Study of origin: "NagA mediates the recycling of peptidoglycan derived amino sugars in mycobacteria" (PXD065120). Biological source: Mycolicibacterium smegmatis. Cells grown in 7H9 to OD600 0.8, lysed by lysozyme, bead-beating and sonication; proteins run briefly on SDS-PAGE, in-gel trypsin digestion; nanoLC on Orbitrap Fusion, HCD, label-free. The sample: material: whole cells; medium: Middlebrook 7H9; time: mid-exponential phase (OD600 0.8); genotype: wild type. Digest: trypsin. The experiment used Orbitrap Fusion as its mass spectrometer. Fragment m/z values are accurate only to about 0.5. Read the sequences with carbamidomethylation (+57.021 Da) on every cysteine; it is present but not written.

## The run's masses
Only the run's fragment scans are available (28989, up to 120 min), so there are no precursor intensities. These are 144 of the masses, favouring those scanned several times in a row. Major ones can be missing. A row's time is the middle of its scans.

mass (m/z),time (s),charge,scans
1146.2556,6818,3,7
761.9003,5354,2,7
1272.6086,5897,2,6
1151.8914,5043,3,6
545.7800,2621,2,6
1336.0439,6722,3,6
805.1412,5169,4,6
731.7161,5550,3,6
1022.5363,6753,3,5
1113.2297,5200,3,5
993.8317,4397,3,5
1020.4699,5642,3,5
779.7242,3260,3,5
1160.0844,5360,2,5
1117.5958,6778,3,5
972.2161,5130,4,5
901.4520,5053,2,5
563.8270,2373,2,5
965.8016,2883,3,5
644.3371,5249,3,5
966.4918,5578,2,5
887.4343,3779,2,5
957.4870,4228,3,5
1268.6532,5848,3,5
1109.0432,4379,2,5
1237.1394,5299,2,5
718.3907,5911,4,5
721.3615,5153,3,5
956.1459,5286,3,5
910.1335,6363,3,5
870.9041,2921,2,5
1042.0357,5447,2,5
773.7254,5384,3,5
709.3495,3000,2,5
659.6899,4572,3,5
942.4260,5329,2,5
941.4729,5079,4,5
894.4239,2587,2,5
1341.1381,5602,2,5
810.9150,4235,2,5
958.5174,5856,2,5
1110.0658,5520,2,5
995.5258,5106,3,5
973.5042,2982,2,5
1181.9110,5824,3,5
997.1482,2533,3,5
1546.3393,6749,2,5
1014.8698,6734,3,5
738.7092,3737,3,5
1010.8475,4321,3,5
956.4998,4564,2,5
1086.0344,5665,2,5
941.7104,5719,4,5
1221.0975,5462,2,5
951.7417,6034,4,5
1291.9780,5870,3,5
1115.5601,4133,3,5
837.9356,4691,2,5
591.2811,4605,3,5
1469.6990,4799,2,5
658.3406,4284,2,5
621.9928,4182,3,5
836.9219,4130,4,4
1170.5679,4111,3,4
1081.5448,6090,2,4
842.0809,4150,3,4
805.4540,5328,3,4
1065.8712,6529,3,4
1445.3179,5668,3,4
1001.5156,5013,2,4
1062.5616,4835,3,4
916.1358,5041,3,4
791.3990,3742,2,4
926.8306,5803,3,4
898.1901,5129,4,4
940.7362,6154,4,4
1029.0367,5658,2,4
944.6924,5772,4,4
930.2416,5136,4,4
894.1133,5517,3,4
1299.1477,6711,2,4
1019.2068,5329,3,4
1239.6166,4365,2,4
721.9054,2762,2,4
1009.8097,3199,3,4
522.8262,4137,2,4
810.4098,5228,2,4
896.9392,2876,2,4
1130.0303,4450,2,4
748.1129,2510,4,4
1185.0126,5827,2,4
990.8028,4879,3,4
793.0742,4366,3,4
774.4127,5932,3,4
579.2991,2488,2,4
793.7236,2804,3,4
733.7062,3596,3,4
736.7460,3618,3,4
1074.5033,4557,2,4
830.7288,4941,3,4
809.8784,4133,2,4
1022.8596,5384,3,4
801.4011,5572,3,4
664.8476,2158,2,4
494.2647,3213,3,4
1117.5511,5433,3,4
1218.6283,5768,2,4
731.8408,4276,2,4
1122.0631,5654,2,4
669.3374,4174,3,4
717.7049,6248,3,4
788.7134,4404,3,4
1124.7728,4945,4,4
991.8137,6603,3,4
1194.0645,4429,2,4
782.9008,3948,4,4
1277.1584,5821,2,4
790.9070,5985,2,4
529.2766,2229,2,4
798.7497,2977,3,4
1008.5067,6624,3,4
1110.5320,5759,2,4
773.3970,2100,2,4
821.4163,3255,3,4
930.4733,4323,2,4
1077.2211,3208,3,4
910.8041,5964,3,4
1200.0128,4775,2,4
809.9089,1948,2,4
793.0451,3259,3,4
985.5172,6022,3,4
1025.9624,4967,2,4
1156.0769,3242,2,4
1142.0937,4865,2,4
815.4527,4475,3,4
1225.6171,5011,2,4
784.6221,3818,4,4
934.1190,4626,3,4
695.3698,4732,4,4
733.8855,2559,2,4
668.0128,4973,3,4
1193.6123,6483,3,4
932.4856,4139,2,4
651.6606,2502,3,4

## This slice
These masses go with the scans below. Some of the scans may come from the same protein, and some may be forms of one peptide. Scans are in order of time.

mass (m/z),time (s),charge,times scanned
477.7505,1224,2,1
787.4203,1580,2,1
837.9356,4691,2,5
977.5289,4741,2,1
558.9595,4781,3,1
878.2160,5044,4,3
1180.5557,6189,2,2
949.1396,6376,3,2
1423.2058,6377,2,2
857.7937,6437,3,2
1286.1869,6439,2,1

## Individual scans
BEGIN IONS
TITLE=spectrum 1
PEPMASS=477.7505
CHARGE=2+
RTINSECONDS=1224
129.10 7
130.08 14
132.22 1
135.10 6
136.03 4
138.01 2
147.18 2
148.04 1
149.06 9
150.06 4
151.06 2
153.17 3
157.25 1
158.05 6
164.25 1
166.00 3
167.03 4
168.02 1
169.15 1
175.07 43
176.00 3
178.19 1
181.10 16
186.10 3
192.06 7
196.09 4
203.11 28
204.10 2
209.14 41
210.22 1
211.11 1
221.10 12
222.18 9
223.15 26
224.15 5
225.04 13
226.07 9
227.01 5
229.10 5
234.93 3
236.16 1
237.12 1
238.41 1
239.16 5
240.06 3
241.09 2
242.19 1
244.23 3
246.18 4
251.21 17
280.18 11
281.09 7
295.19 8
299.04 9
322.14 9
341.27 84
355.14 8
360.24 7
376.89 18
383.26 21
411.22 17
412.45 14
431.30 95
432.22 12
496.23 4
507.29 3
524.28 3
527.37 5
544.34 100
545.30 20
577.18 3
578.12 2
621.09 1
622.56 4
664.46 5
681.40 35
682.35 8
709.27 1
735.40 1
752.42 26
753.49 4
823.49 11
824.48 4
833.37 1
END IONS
Peptide call: MAAHIANAR
Certainty: 0.99
Alternatives: none
From: O-acetylhomoserine/O-acetylserine sulfhydrylase (MSMEI_0232, I7FCS7)
Assigned peaks: {"360.24": "y3", "431.30": "y4", "544.34": "y5", "681.40": "y6", "341.27": "y6^2", "752.42": "y7", "376.89": "y7^2", "823.49": "y8", "203.11": "b2", "411.22": "b4", "524.28": "b5", "158.05": "y1-NH3", "229.10": "y2-NH3", "527.37": "y5-NH3", "664.46": "y6-NH3", "383.26": "a4", "175.07": "a2 or y1", "432.22": "y4 M+1", "545.30": "y5 M+1", "682.35": "y6 M+1", "753.49": "y7 M+1", "824.48": "y8 M+1"}

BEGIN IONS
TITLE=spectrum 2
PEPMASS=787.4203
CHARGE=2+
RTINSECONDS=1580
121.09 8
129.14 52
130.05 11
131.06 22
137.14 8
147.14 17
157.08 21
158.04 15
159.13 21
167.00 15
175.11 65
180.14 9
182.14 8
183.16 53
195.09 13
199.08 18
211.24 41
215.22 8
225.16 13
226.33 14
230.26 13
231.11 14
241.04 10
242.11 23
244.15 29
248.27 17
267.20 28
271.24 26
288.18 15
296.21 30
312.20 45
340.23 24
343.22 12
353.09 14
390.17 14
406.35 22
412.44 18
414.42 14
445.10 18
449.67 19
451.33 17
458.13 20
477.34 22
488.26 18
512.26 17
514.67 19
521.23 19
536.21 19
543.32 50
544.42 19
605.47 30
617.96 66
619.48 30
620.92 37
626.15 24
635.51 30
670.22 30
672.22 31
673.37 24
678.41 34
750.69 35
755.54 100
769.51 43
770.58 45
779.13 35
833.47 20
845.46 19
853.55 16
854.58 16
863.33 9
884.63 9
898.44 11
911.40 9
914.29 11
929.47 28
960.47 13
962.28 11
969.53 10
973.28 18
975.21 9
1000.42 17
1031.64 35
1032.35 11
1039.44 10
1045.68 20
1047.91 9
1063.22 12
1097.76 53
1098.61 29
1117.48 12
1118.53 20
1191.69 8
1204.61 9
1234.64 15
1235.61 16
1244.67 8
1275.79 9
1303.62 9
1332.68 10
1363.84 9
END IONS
Peptide call: PIEHGADIVVHSATK
Certainty: 0.99
Alternatives: none
From: O-acetylhomoserine/O-acetylserine sulfhydrylase (MSMEI_0232, I7FCS7)
Assigned peaks: {"147.14": "y1", "248.27": "y2", "406.35": "y4", "543.32": "y5", "854.58": "y8", "969.53": "y9", "1097.76": "y11", "1234.64": "y12", "617.96": "y12^2", "1363.84": "y13", "211.24": "b2", "340.23": "b3", "477.34": "b4", "605.47": "b6", "833.47": "b8", "1031.64": "b10", "129.14": "y1-H2O", "230.26": "y2-H2O", "183.16": "a2", "312.20": "a3", "544.42": "y5 M+1", "1098.61": "y11 M+1"}

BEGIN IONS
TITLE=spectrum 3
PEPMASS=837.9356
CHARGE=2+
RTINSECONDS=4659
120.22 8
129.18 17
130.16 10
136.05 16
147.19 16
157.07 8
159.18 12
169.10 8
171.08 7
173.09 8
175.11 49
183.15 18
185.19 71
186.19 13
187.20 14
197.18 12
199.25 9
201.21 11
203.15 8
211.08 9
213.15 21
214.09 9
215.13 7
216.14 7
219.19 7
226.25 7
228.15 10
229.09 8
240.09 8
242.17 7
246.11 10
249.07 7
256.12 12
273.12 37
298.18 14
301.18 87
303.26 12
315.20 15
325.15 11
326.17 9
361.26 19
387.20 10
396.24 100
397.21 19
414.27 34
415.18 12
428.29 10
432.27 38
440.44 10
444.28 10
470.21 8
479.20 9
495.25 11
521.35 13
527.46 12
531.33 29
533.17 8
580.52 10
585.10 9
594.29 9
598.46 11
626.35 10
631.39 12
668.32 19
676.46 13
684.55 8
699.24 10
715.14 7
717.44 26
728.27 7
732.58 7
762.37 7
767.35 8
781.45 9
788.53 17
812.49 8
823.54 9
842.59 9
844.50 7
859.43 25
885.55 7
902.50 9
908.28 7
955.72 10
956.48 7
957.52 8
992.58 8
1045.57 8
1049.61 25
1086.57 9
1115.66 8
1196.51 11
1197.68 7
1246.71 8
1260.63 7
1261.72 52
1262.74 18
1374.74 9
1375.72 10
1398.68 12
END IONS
Peptide call: HYLPDGPGAVFAFGVK
Certainty: 0.99
Alternatives: none
From: O-acetylhomoserine/O-acetylserine sulfhydrylase (MSMEI_0232, I7FCS7)
Assigned peaks: {"147.19": "y1", "246.11": "y2", "303.26": "y3", "521.35": "y5", "668.32": "y6", "767.35": "y7", "992.58": "y10", "1049.61": "y11", "1261.72": "y13", "631.39": "y13^2", "1374.74": "y14", "301.18": "b2", "414.27": "b3", "626.35": "b5", "129.18": "y1-H2O", "228.15": "y2-H2O", "432.27": "y4-H2O", "396.24": "b3-H2O", "762.37": "b7-H2O", "273.12": "a2", "120.22": "imm(F)", "136.05": "imm(Y)", "397.21": "b3-H2O M+1", "415.18": "b3 M+1", "1262.74": "y13 M+1"}

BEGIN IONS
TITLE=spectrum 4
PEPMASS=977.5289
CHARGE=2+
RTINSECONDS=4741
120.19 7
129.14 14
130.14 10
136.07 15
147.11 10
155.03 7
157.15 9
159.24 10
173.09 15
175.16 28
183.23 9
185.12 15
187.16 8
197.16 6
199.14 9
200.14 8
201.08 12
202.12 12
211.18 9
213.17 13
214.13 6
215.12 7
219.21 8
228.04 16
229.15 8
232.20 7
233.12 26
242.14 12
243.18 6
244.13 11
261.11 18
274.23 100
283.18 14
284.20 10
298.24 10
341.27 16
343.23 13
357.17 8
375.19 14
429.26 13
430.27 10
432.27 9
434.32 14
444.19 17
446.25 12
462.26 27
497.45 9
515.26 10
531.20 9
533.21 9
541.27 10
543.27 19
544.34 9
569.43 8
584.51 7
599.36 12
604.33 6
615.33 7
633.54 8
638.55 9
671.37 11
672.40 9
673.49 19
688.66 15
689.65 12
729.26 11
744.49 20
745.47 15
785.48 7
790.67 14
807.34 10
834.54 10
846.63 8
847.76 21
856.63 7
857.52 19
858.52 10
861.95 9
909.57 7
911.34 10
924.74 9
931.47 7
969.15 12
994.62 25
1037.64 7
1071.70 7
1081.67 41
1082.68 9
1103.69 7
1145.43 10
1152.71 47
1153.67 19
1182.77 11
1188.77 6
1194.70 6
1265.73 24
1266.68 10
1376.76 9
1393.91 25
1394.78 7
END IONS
Peptide call: FINSVQLASHLANIGDVR
Certainty: 0.99
Alternatives: none
From: O-acetylhomoserine/O-acetylserine sulfhydrylase (MSMEI_0232, I7FCS7)
Assigned peaks: {"175.16": "y1", "274.23": "y2", "446.25": "y4", "673.49": "y6", "744.49": "y7", "857.52": "y8", "994.62": "y9", "1081.67": "y10", "1152.71": "y11", "1265.73": "y12", "633.54": "y12^2", "1393.91": "y13", "790.67": "y15^2", "261.11": "b2", "375.19": "b3", "462.26": "b4", "157.15": "y1-H2O", "429.26": "y4-NH3", "1376.76": "y13-NH3", "357.17": "b3-H2O", "444.19": "b4-H2O", "543.27": "b5-H2O", "671.37": "b6-H2O", "785.48": "b7-NH3", "856.63": "b8-NH3", "434.32": "a4", "1182.77": "a11", "858.52": "y8 M+1", "1082.68": "y10 M+1", "1153.67": "y11 M+1", "1266.68": "y12 M+1", "1394.78": "y13 M+1"}

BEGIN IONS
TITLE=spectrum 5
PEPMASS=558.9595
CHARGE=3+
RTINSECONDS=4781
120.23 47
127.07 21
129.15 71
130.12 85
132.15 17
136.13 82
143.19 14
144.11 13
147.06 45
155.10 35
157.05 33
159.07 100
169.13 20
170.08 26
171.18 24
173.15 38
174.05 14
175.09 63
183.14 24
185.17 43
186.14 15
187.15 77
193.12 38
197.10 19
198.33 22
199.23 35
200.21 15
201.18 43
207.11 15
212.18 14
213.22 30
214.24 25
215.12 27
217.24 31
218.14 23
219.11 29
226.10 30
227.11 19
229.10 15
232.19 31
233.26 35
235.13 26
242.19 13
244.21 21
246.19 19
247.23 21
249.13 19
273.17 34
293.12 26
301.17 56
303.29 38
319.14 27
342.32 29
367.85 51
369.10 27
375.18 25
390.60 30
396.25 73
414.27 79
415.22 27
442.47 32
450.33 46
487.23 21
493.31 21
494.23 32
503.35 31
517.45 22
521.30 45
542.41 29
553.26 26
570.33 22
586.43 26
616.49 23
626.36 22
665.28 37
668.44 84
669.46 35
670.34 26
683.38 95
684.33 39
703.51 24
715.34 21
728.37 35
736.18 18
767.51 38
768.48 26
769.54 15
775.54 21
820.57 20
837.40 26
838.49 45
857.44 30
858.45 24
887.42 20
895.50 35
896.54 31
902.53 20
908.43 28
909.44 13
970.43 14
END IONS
The same neutral mass as scan 3, at another charge, but 2 min later. Recurring here: scan 3's b3, b5, y1, y2, y3, y5, y6 and y7.
Peptide call: HYLPDGPGAVFAFGVK
Certainty: 0.99
Alternatives: none
From: O-acetylhomoserine/O-acetylserine sulfhydrylase (MSMEI_0232, I7FCS7)
Assigned peaks: {"147.06": "y1", "246.19": "y2", "303.29": "y3", "450.33": "y4", "521.30": "y5", "668.44": "y6", "767.51": "y7", "838.49": "y8", "895.50": "y9", "301.17": "b2", "414.27": "b3", "626.36": "b5", "683.38": "b6", "342.32": "b6^2", "837.40": "b8", "908.43": "b9", "715.34": "b14^2", "129.15": "y1-H2O", "503.35": "y5-H2O", "396.25": "b3-H2O", "493.31": "b4-H2O", "273.17": "a2", "553.26": "precursor-H2O^3", "120.23": "imm(F)", "136.13": "imm(Y)", "415.22": "b3 M+1", "669.46": "y6 M+1", "684.33": "b6 M+1", "909.44": "b9 M+1"}

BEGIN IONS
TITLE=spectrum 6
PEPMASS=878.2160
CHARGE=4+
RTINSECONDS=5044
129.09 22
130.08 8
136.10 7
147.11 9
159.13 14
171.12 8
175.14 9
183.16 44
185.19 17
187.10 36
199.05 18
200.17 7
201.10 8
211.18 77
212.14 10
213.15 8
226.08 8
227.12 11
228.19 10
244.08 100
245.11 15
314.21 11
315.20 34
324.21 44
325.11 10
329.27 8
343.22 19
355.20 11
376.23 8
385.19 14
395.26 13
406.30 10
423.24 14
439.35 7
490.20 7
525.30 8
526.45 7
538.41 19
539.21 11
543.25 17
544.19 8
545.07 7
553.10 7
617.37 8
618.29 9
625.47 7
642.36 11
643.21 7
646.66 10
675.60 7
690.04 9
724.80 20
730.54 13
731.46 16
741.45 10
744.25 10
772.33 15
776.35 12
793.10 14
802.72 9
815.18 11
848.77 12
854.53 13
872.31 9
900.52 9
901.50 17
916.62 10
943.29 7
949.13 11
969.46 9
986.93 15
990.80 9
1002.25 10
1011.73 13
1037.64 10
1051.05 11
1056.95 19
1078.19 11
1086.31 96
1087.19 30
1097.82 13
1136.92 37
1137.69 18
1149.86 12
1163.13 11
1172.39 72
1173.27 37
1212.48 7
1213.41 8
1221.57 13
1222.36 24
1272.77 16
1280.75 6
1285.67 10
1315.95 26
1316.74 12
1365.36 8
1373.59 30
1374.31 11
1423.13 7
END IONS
Compared with scan 2, this peptide measures about 1936.01 Da heavier. Shared peaks include scan 2's y1, y4, y5, y8 and y9.
Peptide call: DAGVPLIVDSTVATPALCRPIEHGADIVVHSATK
Certainty: 0.98
Alternatives: none
From: O-acetylhomoserine/O-acetylserine sulfhydrylase (MSMEI_0232, I7FCS7)
Assigned peaks: {"147.11": "y1", "406.30": "y4", "543.25": "y5", "642.36": "y6", "741.45": "y7", "854.53": "y8", "969.46": "y9", "1002.25": "y18^2", "1037.64": "y19^2", "1086.31": "y20^2", "1136.92": "y21^2", "1172.39": "y22^2", "1221.57": "y23^2", "848.77": "y24^3", "1315.95": "y25^2", "1373.59": "y26^2", "1423.13": "y27^2", "949.13": "y27^3", "187.10": "b2", "244.08": "b3", "343.22": "b4", "553.10": "b6", "129.09": "y1-H2O", "625.47": "y6-NH3", "226.08": "b3-H2O", "159.13": "a2", "315.20": "a4", "525.30": "y5-H2O or a6"}

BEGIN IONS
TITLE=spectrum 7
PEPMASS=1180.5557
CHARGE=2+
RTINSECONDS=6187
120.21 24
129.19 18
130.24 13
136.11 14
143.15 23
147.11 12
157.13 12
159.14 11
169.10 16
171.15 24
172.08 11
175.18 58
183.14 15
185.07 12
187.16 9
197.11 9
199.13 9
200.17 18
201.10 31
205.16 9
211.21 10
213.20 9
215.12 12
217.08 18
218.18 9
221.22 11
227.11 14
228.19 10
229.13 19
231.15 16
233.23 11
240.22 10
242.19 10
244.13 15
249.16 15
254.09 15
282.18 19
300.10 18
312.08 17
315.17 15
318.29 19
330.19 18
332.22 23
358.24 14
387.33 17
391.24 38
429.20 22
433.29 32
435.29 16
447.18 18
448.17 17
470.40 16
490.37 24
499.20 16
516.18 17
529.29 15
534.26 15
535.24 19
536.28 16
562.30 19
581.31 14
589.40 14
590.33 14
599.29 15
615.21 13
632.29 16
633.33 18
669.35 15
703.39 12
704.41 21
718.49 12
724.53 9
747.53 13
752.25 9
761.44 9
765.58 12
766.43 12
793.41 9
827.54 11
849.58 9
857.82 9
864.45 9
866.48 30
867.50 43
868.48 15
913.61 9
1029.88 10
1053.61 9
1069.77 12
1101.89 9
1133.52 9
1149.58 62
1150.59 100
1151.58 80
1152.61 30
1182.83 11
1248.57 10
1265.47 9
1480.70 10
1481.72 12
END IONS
Peptide call: FGIDTTFVGGTDPADYAAAVTDR
Certainty: 0.99
Alternatives: none
From: O-acetylhomoserine/O-acetylserine sulfhydrylase (MSMEI_0232, I7FCS7)
Assigned peaks: {"175.18": "y1", "391.24": "y3", "490.37": "y4", "632.29": "y6", "703.39": "y7", "866.48": "y8", "1149.58": "y11", "205.16": "b2", "318.29": "b3", "433.29": "b4", "534.26": "b5", "157.13": "y1-H2O", "187.16": "b2-H2O", "136.11": "imm(Y)"}

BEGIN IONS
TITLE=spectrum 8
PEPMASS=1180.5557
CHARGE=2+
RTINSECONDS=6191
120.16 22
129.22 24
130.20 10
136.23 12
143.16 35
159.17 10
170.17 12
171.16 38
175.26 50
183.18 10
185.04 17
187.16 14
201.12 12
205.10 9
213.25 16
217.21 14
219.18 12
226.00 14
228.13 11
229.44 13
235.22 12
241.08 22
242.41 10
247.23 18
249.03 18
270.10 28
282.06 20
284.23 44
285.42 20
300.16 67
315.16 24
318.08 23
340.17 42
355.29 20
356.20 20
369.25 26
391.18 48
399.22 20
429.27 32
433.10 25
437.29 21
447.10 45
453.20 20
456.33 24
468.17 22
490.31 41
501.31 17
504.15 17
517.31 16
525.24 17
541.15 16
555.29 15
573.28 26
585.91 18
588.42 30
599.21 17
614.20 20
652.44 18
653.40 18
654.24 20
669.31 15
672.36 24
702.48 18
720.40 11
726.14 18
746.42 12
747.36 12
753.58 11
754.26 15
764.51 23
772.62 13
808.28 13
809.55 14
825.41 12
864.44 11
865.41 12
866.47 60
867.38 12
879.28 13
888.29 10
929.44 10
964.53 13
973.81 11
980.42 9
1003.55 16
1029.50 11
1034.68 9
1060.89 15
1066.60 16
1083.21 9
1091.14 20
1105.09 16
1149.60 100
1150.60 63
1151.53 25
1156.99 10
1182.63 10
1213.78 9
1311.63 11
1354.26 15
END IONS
Same precursor as scan 7 and at about the same time. Recurring here: scan 7's b2, b3, b4, y1, y3, y4, y8 and y11.
Peptide call: FGIDTTFVGGTDPADYAAAVTDR
Certainty: 0.90
Alternatives: none
From: O-acetylhomoserine/O-acetylserine sulfhydrylase (MSMEI_0232, I7FCS7)
Assigned peaks: {"175.26": "y1", "391.18": "y3", "490.31": "y4", "866.47": "y8", "1149.60": "y11", "205.10": "b2", "318.08": "b3", "433.10": "b4", "187.16": "b2-H2O", "300.16": "b3-H2O", "964.53": "y19^2 or y9-NH3", "136.23": "imm(Y)", "867.38": "y8 M+1", "1150.60": "y11 M+1"}

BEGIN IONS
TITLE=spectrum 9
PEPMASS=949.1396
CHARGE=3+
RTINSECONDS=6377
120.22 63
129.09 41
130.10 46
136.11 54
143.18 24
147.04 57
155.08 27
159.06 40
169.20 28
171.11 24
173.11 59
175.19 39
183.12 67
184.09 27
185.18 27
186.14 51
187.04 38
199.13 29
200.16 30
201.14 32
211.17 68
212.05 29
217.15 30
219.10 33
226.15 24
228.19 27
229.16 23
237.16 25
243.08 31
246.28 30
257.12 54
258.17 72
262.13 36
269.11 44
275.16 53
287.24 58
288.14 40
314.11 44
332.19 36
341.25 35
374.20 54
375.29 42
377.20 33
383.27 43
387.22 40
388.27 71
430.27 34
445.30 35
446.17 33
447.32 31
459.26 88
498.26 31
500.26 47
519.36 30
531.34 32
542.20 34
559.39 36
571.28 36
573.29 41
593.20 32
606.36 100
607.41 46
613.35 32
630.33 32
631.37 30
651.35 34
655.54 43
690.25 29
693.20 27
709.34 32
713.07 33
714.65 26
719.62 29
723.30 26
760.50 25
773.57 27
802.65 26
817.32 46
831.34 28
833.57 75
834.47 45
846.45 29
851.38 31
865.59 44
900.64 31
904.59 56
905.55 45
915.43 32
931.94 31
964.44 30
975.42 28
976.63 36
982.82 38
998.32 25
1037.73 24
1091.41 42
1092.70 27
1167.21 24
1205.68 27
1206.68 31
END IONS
Peptide call: VTPIYANASFVFNDTDDAANLFALQK
Certainty: 0.90
Alternatives: none
From: O-acetylhomoserine/O-acetylserine sulfhydrylase (MSMEI_0232, I7FCS7)
Assigned peaks: {"147.04": "y1", "275.16": "y2", "388.27": "y3", "459.26": "y4", "606.36": "y5", "719.62": "y6", "833.57": "y7", "904.59": "y8", "975.42": "y9", "1205.68": "y11", "201.14": "b2", "713.07": "b13^2", "129.09": "y1-H2O", "257.12": "y2-H2O", "173.11": "a2", "120.22": "imm(F)", "136.11": "imm(Y)", "607.41": "y5 M+1", "834.47": "y7 M+1"}

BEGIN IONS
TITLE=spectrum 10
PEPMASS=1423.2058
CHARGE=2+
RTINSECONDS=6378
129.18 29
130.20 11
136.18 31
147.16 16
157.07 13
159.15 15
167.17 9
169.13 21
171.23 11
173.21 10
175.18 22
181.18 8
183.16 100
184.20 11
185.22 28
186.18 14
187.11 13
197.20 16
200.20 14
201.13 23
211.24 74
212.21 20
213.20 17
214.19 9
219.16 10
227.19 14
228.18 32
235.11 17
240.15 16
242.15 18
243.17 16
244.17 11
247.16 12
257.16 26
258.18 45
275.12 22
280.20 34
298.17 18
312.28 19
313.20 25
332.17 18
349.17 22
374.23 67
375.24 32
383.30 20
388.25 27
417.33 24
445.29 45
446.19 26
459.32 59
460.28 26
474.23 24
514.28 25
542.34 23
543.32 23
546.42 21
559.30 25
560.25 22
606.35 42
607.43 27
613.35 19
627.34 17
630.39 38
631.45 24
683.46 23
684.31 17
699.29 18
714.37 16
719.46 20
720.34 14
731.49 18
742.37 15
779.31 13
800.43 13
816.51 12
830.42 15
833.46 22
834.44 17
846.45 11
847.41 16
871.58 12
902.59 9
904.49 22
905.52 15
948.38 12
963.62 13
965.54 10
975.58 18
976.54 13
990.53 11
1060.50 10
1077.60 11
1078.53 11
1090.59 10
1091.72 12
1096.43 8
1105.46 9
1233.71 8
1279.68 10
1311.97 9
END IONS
The same neutral mass as scan 9, at another charge and at about the same time. The peaks in common include that scan's y2, y3, y4, y5, y6, y7, y8 and y9.
Peptide call: VTPIYANASFVFNDTDDAANLFALQK
Certainty: 0.99
Alternatives: none
From: O-acetylhomoserine/O-acetylserine sulfhydrylase (MSMEI_0232, I7FCS7)
Assigned peaks: {"147.16": "y1", "275.12": "y2", "388.25": "y3", "459.32": "y4", "606.35": "y5", "719.46": "y6", "833.46": "y7", "904.49": "y8", "975.58": "y9", "1090.59": "y10", "201.13": "b2", "298.17": "b3", "830.42": "b8", "257.16": "y2-H2O", "258.18": "y2-NH3", "816.51": "y7-NH3", "183.16": "b2-H2O", "280.20": "b3-H2O", "627.34": "b6-H2O", "742.37": "b7-NH3", "173.21": "a2", "383.30": "a4", "546.42": "a5", "731.49": "a7", "136.18": "imm(Y)", "905.52": "y8 M+1", "976.54": "y9 M+1"}

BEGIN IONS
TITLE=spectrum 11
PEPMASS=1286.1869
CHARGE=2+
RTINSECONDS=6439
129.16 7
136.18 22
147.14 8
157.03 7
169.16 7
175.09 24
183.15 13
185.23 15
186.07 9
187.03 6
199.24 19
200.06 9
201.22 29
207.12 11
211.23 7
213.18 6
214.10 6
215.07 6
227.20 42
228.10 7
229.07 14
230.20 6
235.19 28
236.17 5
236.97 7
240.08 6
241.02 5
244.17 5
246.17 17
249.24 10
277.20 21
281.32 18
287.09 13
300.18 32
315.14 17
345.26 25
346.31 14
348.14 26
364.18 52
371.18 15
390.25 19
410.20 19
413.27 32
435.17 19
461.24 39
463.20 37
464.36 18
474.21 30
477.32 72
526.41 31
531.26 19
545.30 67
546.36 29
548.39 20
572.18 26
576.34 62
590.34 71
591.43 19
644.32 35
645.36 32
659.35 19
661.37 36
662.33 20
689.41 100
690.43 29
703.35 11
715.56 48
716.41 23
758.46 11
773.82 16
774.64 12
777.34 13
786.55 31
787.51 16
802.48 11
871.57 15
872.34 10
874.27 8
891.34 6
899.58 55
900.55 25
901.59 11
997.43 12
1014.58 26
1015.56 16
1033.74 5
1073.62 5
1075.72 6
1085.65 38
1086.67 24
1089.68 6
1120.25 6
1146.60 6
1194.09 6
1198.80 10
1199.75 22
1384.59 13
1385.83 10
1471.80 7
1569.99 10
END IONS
Peptide call: LIYAEVISNPSGEIADLAGLAEVAR
Certainty: 0.99
Alternatives: none
From: O-acetylhomoserine/O-acetylserine sulfhydrylase (MSMEI_0232, I7FCS7)
Assigned peaks: {"175.09": "y1", "246.17": "y2", "345.26": "y3", "474.21": "y4", "545.30": "y5", "715.56": "y7", "786.55": "y8", "899.58": "y9", "1014.58": "y10", "1085.65": "y11", "1198.80": "y12", "1471.80": "y15", "227.20": "b2", "390.25": "b3", "461.24": "b4", "590.34": "b5", "689.41": "b6", "802.48": "b7", "871.57": "b8-H2O", "199.24": "a2", "661.37": "a6", "136.18": "imm(Y)", "546.36": "y5 M+1", "591.43": "b5 M+1", "690.43": "b6 M+1", "716.41": "y7 M+1", "787.51": "y8 M+1", "900.55": "y9 M+1", "1015.56": "y10 M+1", "1086.67": "y11 M+1"}

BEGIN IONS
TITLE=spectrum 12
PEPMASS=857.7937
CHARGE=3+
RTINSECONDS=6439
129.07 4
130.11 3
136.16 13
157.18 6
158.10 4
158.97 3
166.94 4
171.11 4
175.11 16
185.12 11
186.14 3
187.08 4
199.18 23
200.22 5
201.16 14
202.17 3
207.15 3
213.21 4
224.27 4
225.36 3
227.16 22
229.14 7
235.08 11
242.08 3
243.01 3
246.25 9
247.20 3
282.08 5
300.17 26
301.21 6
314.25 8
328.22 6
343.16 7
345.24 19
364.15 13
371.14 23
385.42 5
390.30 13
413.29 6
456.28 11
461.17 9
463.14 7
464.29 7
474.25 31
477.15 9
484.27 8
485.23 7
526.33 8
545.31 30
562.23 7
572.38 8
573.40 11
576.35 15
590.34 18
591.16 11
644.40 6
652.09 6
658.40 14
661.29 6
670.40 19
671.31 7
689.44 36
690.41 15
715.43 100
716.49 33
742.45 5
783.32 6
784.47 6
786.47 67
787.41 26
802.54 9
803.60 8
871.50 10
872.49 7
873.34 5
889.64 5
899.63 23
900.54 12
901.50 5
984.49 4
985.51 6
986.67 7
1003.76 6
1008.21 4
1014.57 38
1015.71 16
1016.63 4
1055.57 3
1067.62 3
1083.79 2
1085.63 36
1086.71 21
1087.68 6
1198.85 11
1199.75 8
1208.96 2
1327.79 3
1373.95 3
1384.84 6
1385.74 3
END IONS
Same neutral mass as scan 11, in a different charge state and at about the same time. Shared peaks include that scan's y3, y4, y5, y7, y8, y9, y10 and y11.
Peptide call: LIYAEVISNPSGEIADLAGLAEVAR
Certainty: 0.99
Alternatives: none
From: O-acetylhomoserine/O-acetylserine sulfhydrylase (MSMEI_0232, I7FCS7)
Assigned peaks: {"175.11": "y1", "246.25": "y2", "345.24": "y3", "474.25": "y4", "545.31": "y5", "658.40": "y6", "715.43": "y7", "786.47": "y8", "899.63": "y9", "1014.57": "y10", "1085.63": "y11", "1327.79": "y13", "1384.84": "y14", "227.16": "b2", "390.30": "b3", "461.17": "b4", "590.34": "b5", "689.44": "b6", "802.54": "b7", "889.64": "b8", "157.18": "y1-H2O", "229.14": "y2-NH3", "328.22": "y3-NH3", "456.28": "y4-H2O", "1067.62": "y11-H2O", "572.38": "b5-H2O", "784.47": "b7-H2O", "871.50": "b8-H2O", "985.51": "b9-H2O", "199.18": "a2", "136.16": "imm(Y)", "690.41": "b6 M+1", "716.49": "y7 M+1", "787.41": "y8 M+1", "872.49": "b8-H2O M+1", "900.54": "y9 M+1", "1015.71": "y10 M+1", "1086.71": "y11 M+1", "1385.74": "y14 M+1"}

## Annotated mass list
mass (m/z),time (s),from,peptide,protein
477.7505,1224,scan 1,MAAHIANAR,O-acetylhomoserine/O-acetylserine sulfhydrylase (I7FCS7)
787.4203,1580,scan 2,PIEHGADIVVHSATK,O-acetylhomoserine/O-acetylserine sulfhydrylase (I7FCS7)
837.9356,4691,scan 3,HYLPDGPGAVFAFGVK,O-acetylhomoserine/O-acetylserine sulfhydrylase (I7FCS7)
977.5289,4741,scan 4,FINSVQLASHLANIGDVR,O-acetylhomoserine/O-acetylserine sulfhydrylase (I7FCS7)
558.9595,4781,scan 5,HYLPDGPGAVFAFGVK,O-acetylhomoserine/O-acetylserine sulfhydrylase (I7FCS7)
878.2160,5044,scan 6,DAGVPLIVDSTVATPALCRPIEHGADIVVHSATK,O-acetylhomoserine/O-acetylserine sulfhydrylase (I7FCS7)
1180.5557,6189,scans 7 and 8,FGIDTTFVGGTDPADYAAAVTDR,O-acetylhomoserine/O-acetylserine sulfhydrylase (I7FCS7)
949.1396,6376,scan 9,VTPIYANASFVFNDTDDAANLFALQK,O-acetylhomoserine/O-acetylserine sulfhydrylase (I7FCS7)
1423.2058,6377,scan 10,VTPIYANASFVFNDTDDAANLFALQK,O-acetylhomoserine/O-acetylserine sulfhydrylase (I7FCS7)
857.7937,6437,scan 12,LIYAEVISNPSGEIADLAGLAEVAR,O-acetylhomoserine/O-acetylserine sulfhydrylase (I7FCS7)
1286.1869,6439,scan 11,LIYAEVISNPSGEIADLAGLAEVAR,O-acetylhomoserine/O-acetylserine sulfhydrylase (I7FCS7)

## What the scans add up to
- Scans 1, 2, 3, 4, 5, 6, 7, 8, 9, 10, 11 and 12: 8 peptides of O-acetylhomoserine/O-acetylserine sulfhydrylase (MSMEI_0232, I7FCS7). These scans cover residues 27-52, 126-148, 151-209, 294-302, 333-348 and 357-374 of its 431 residues.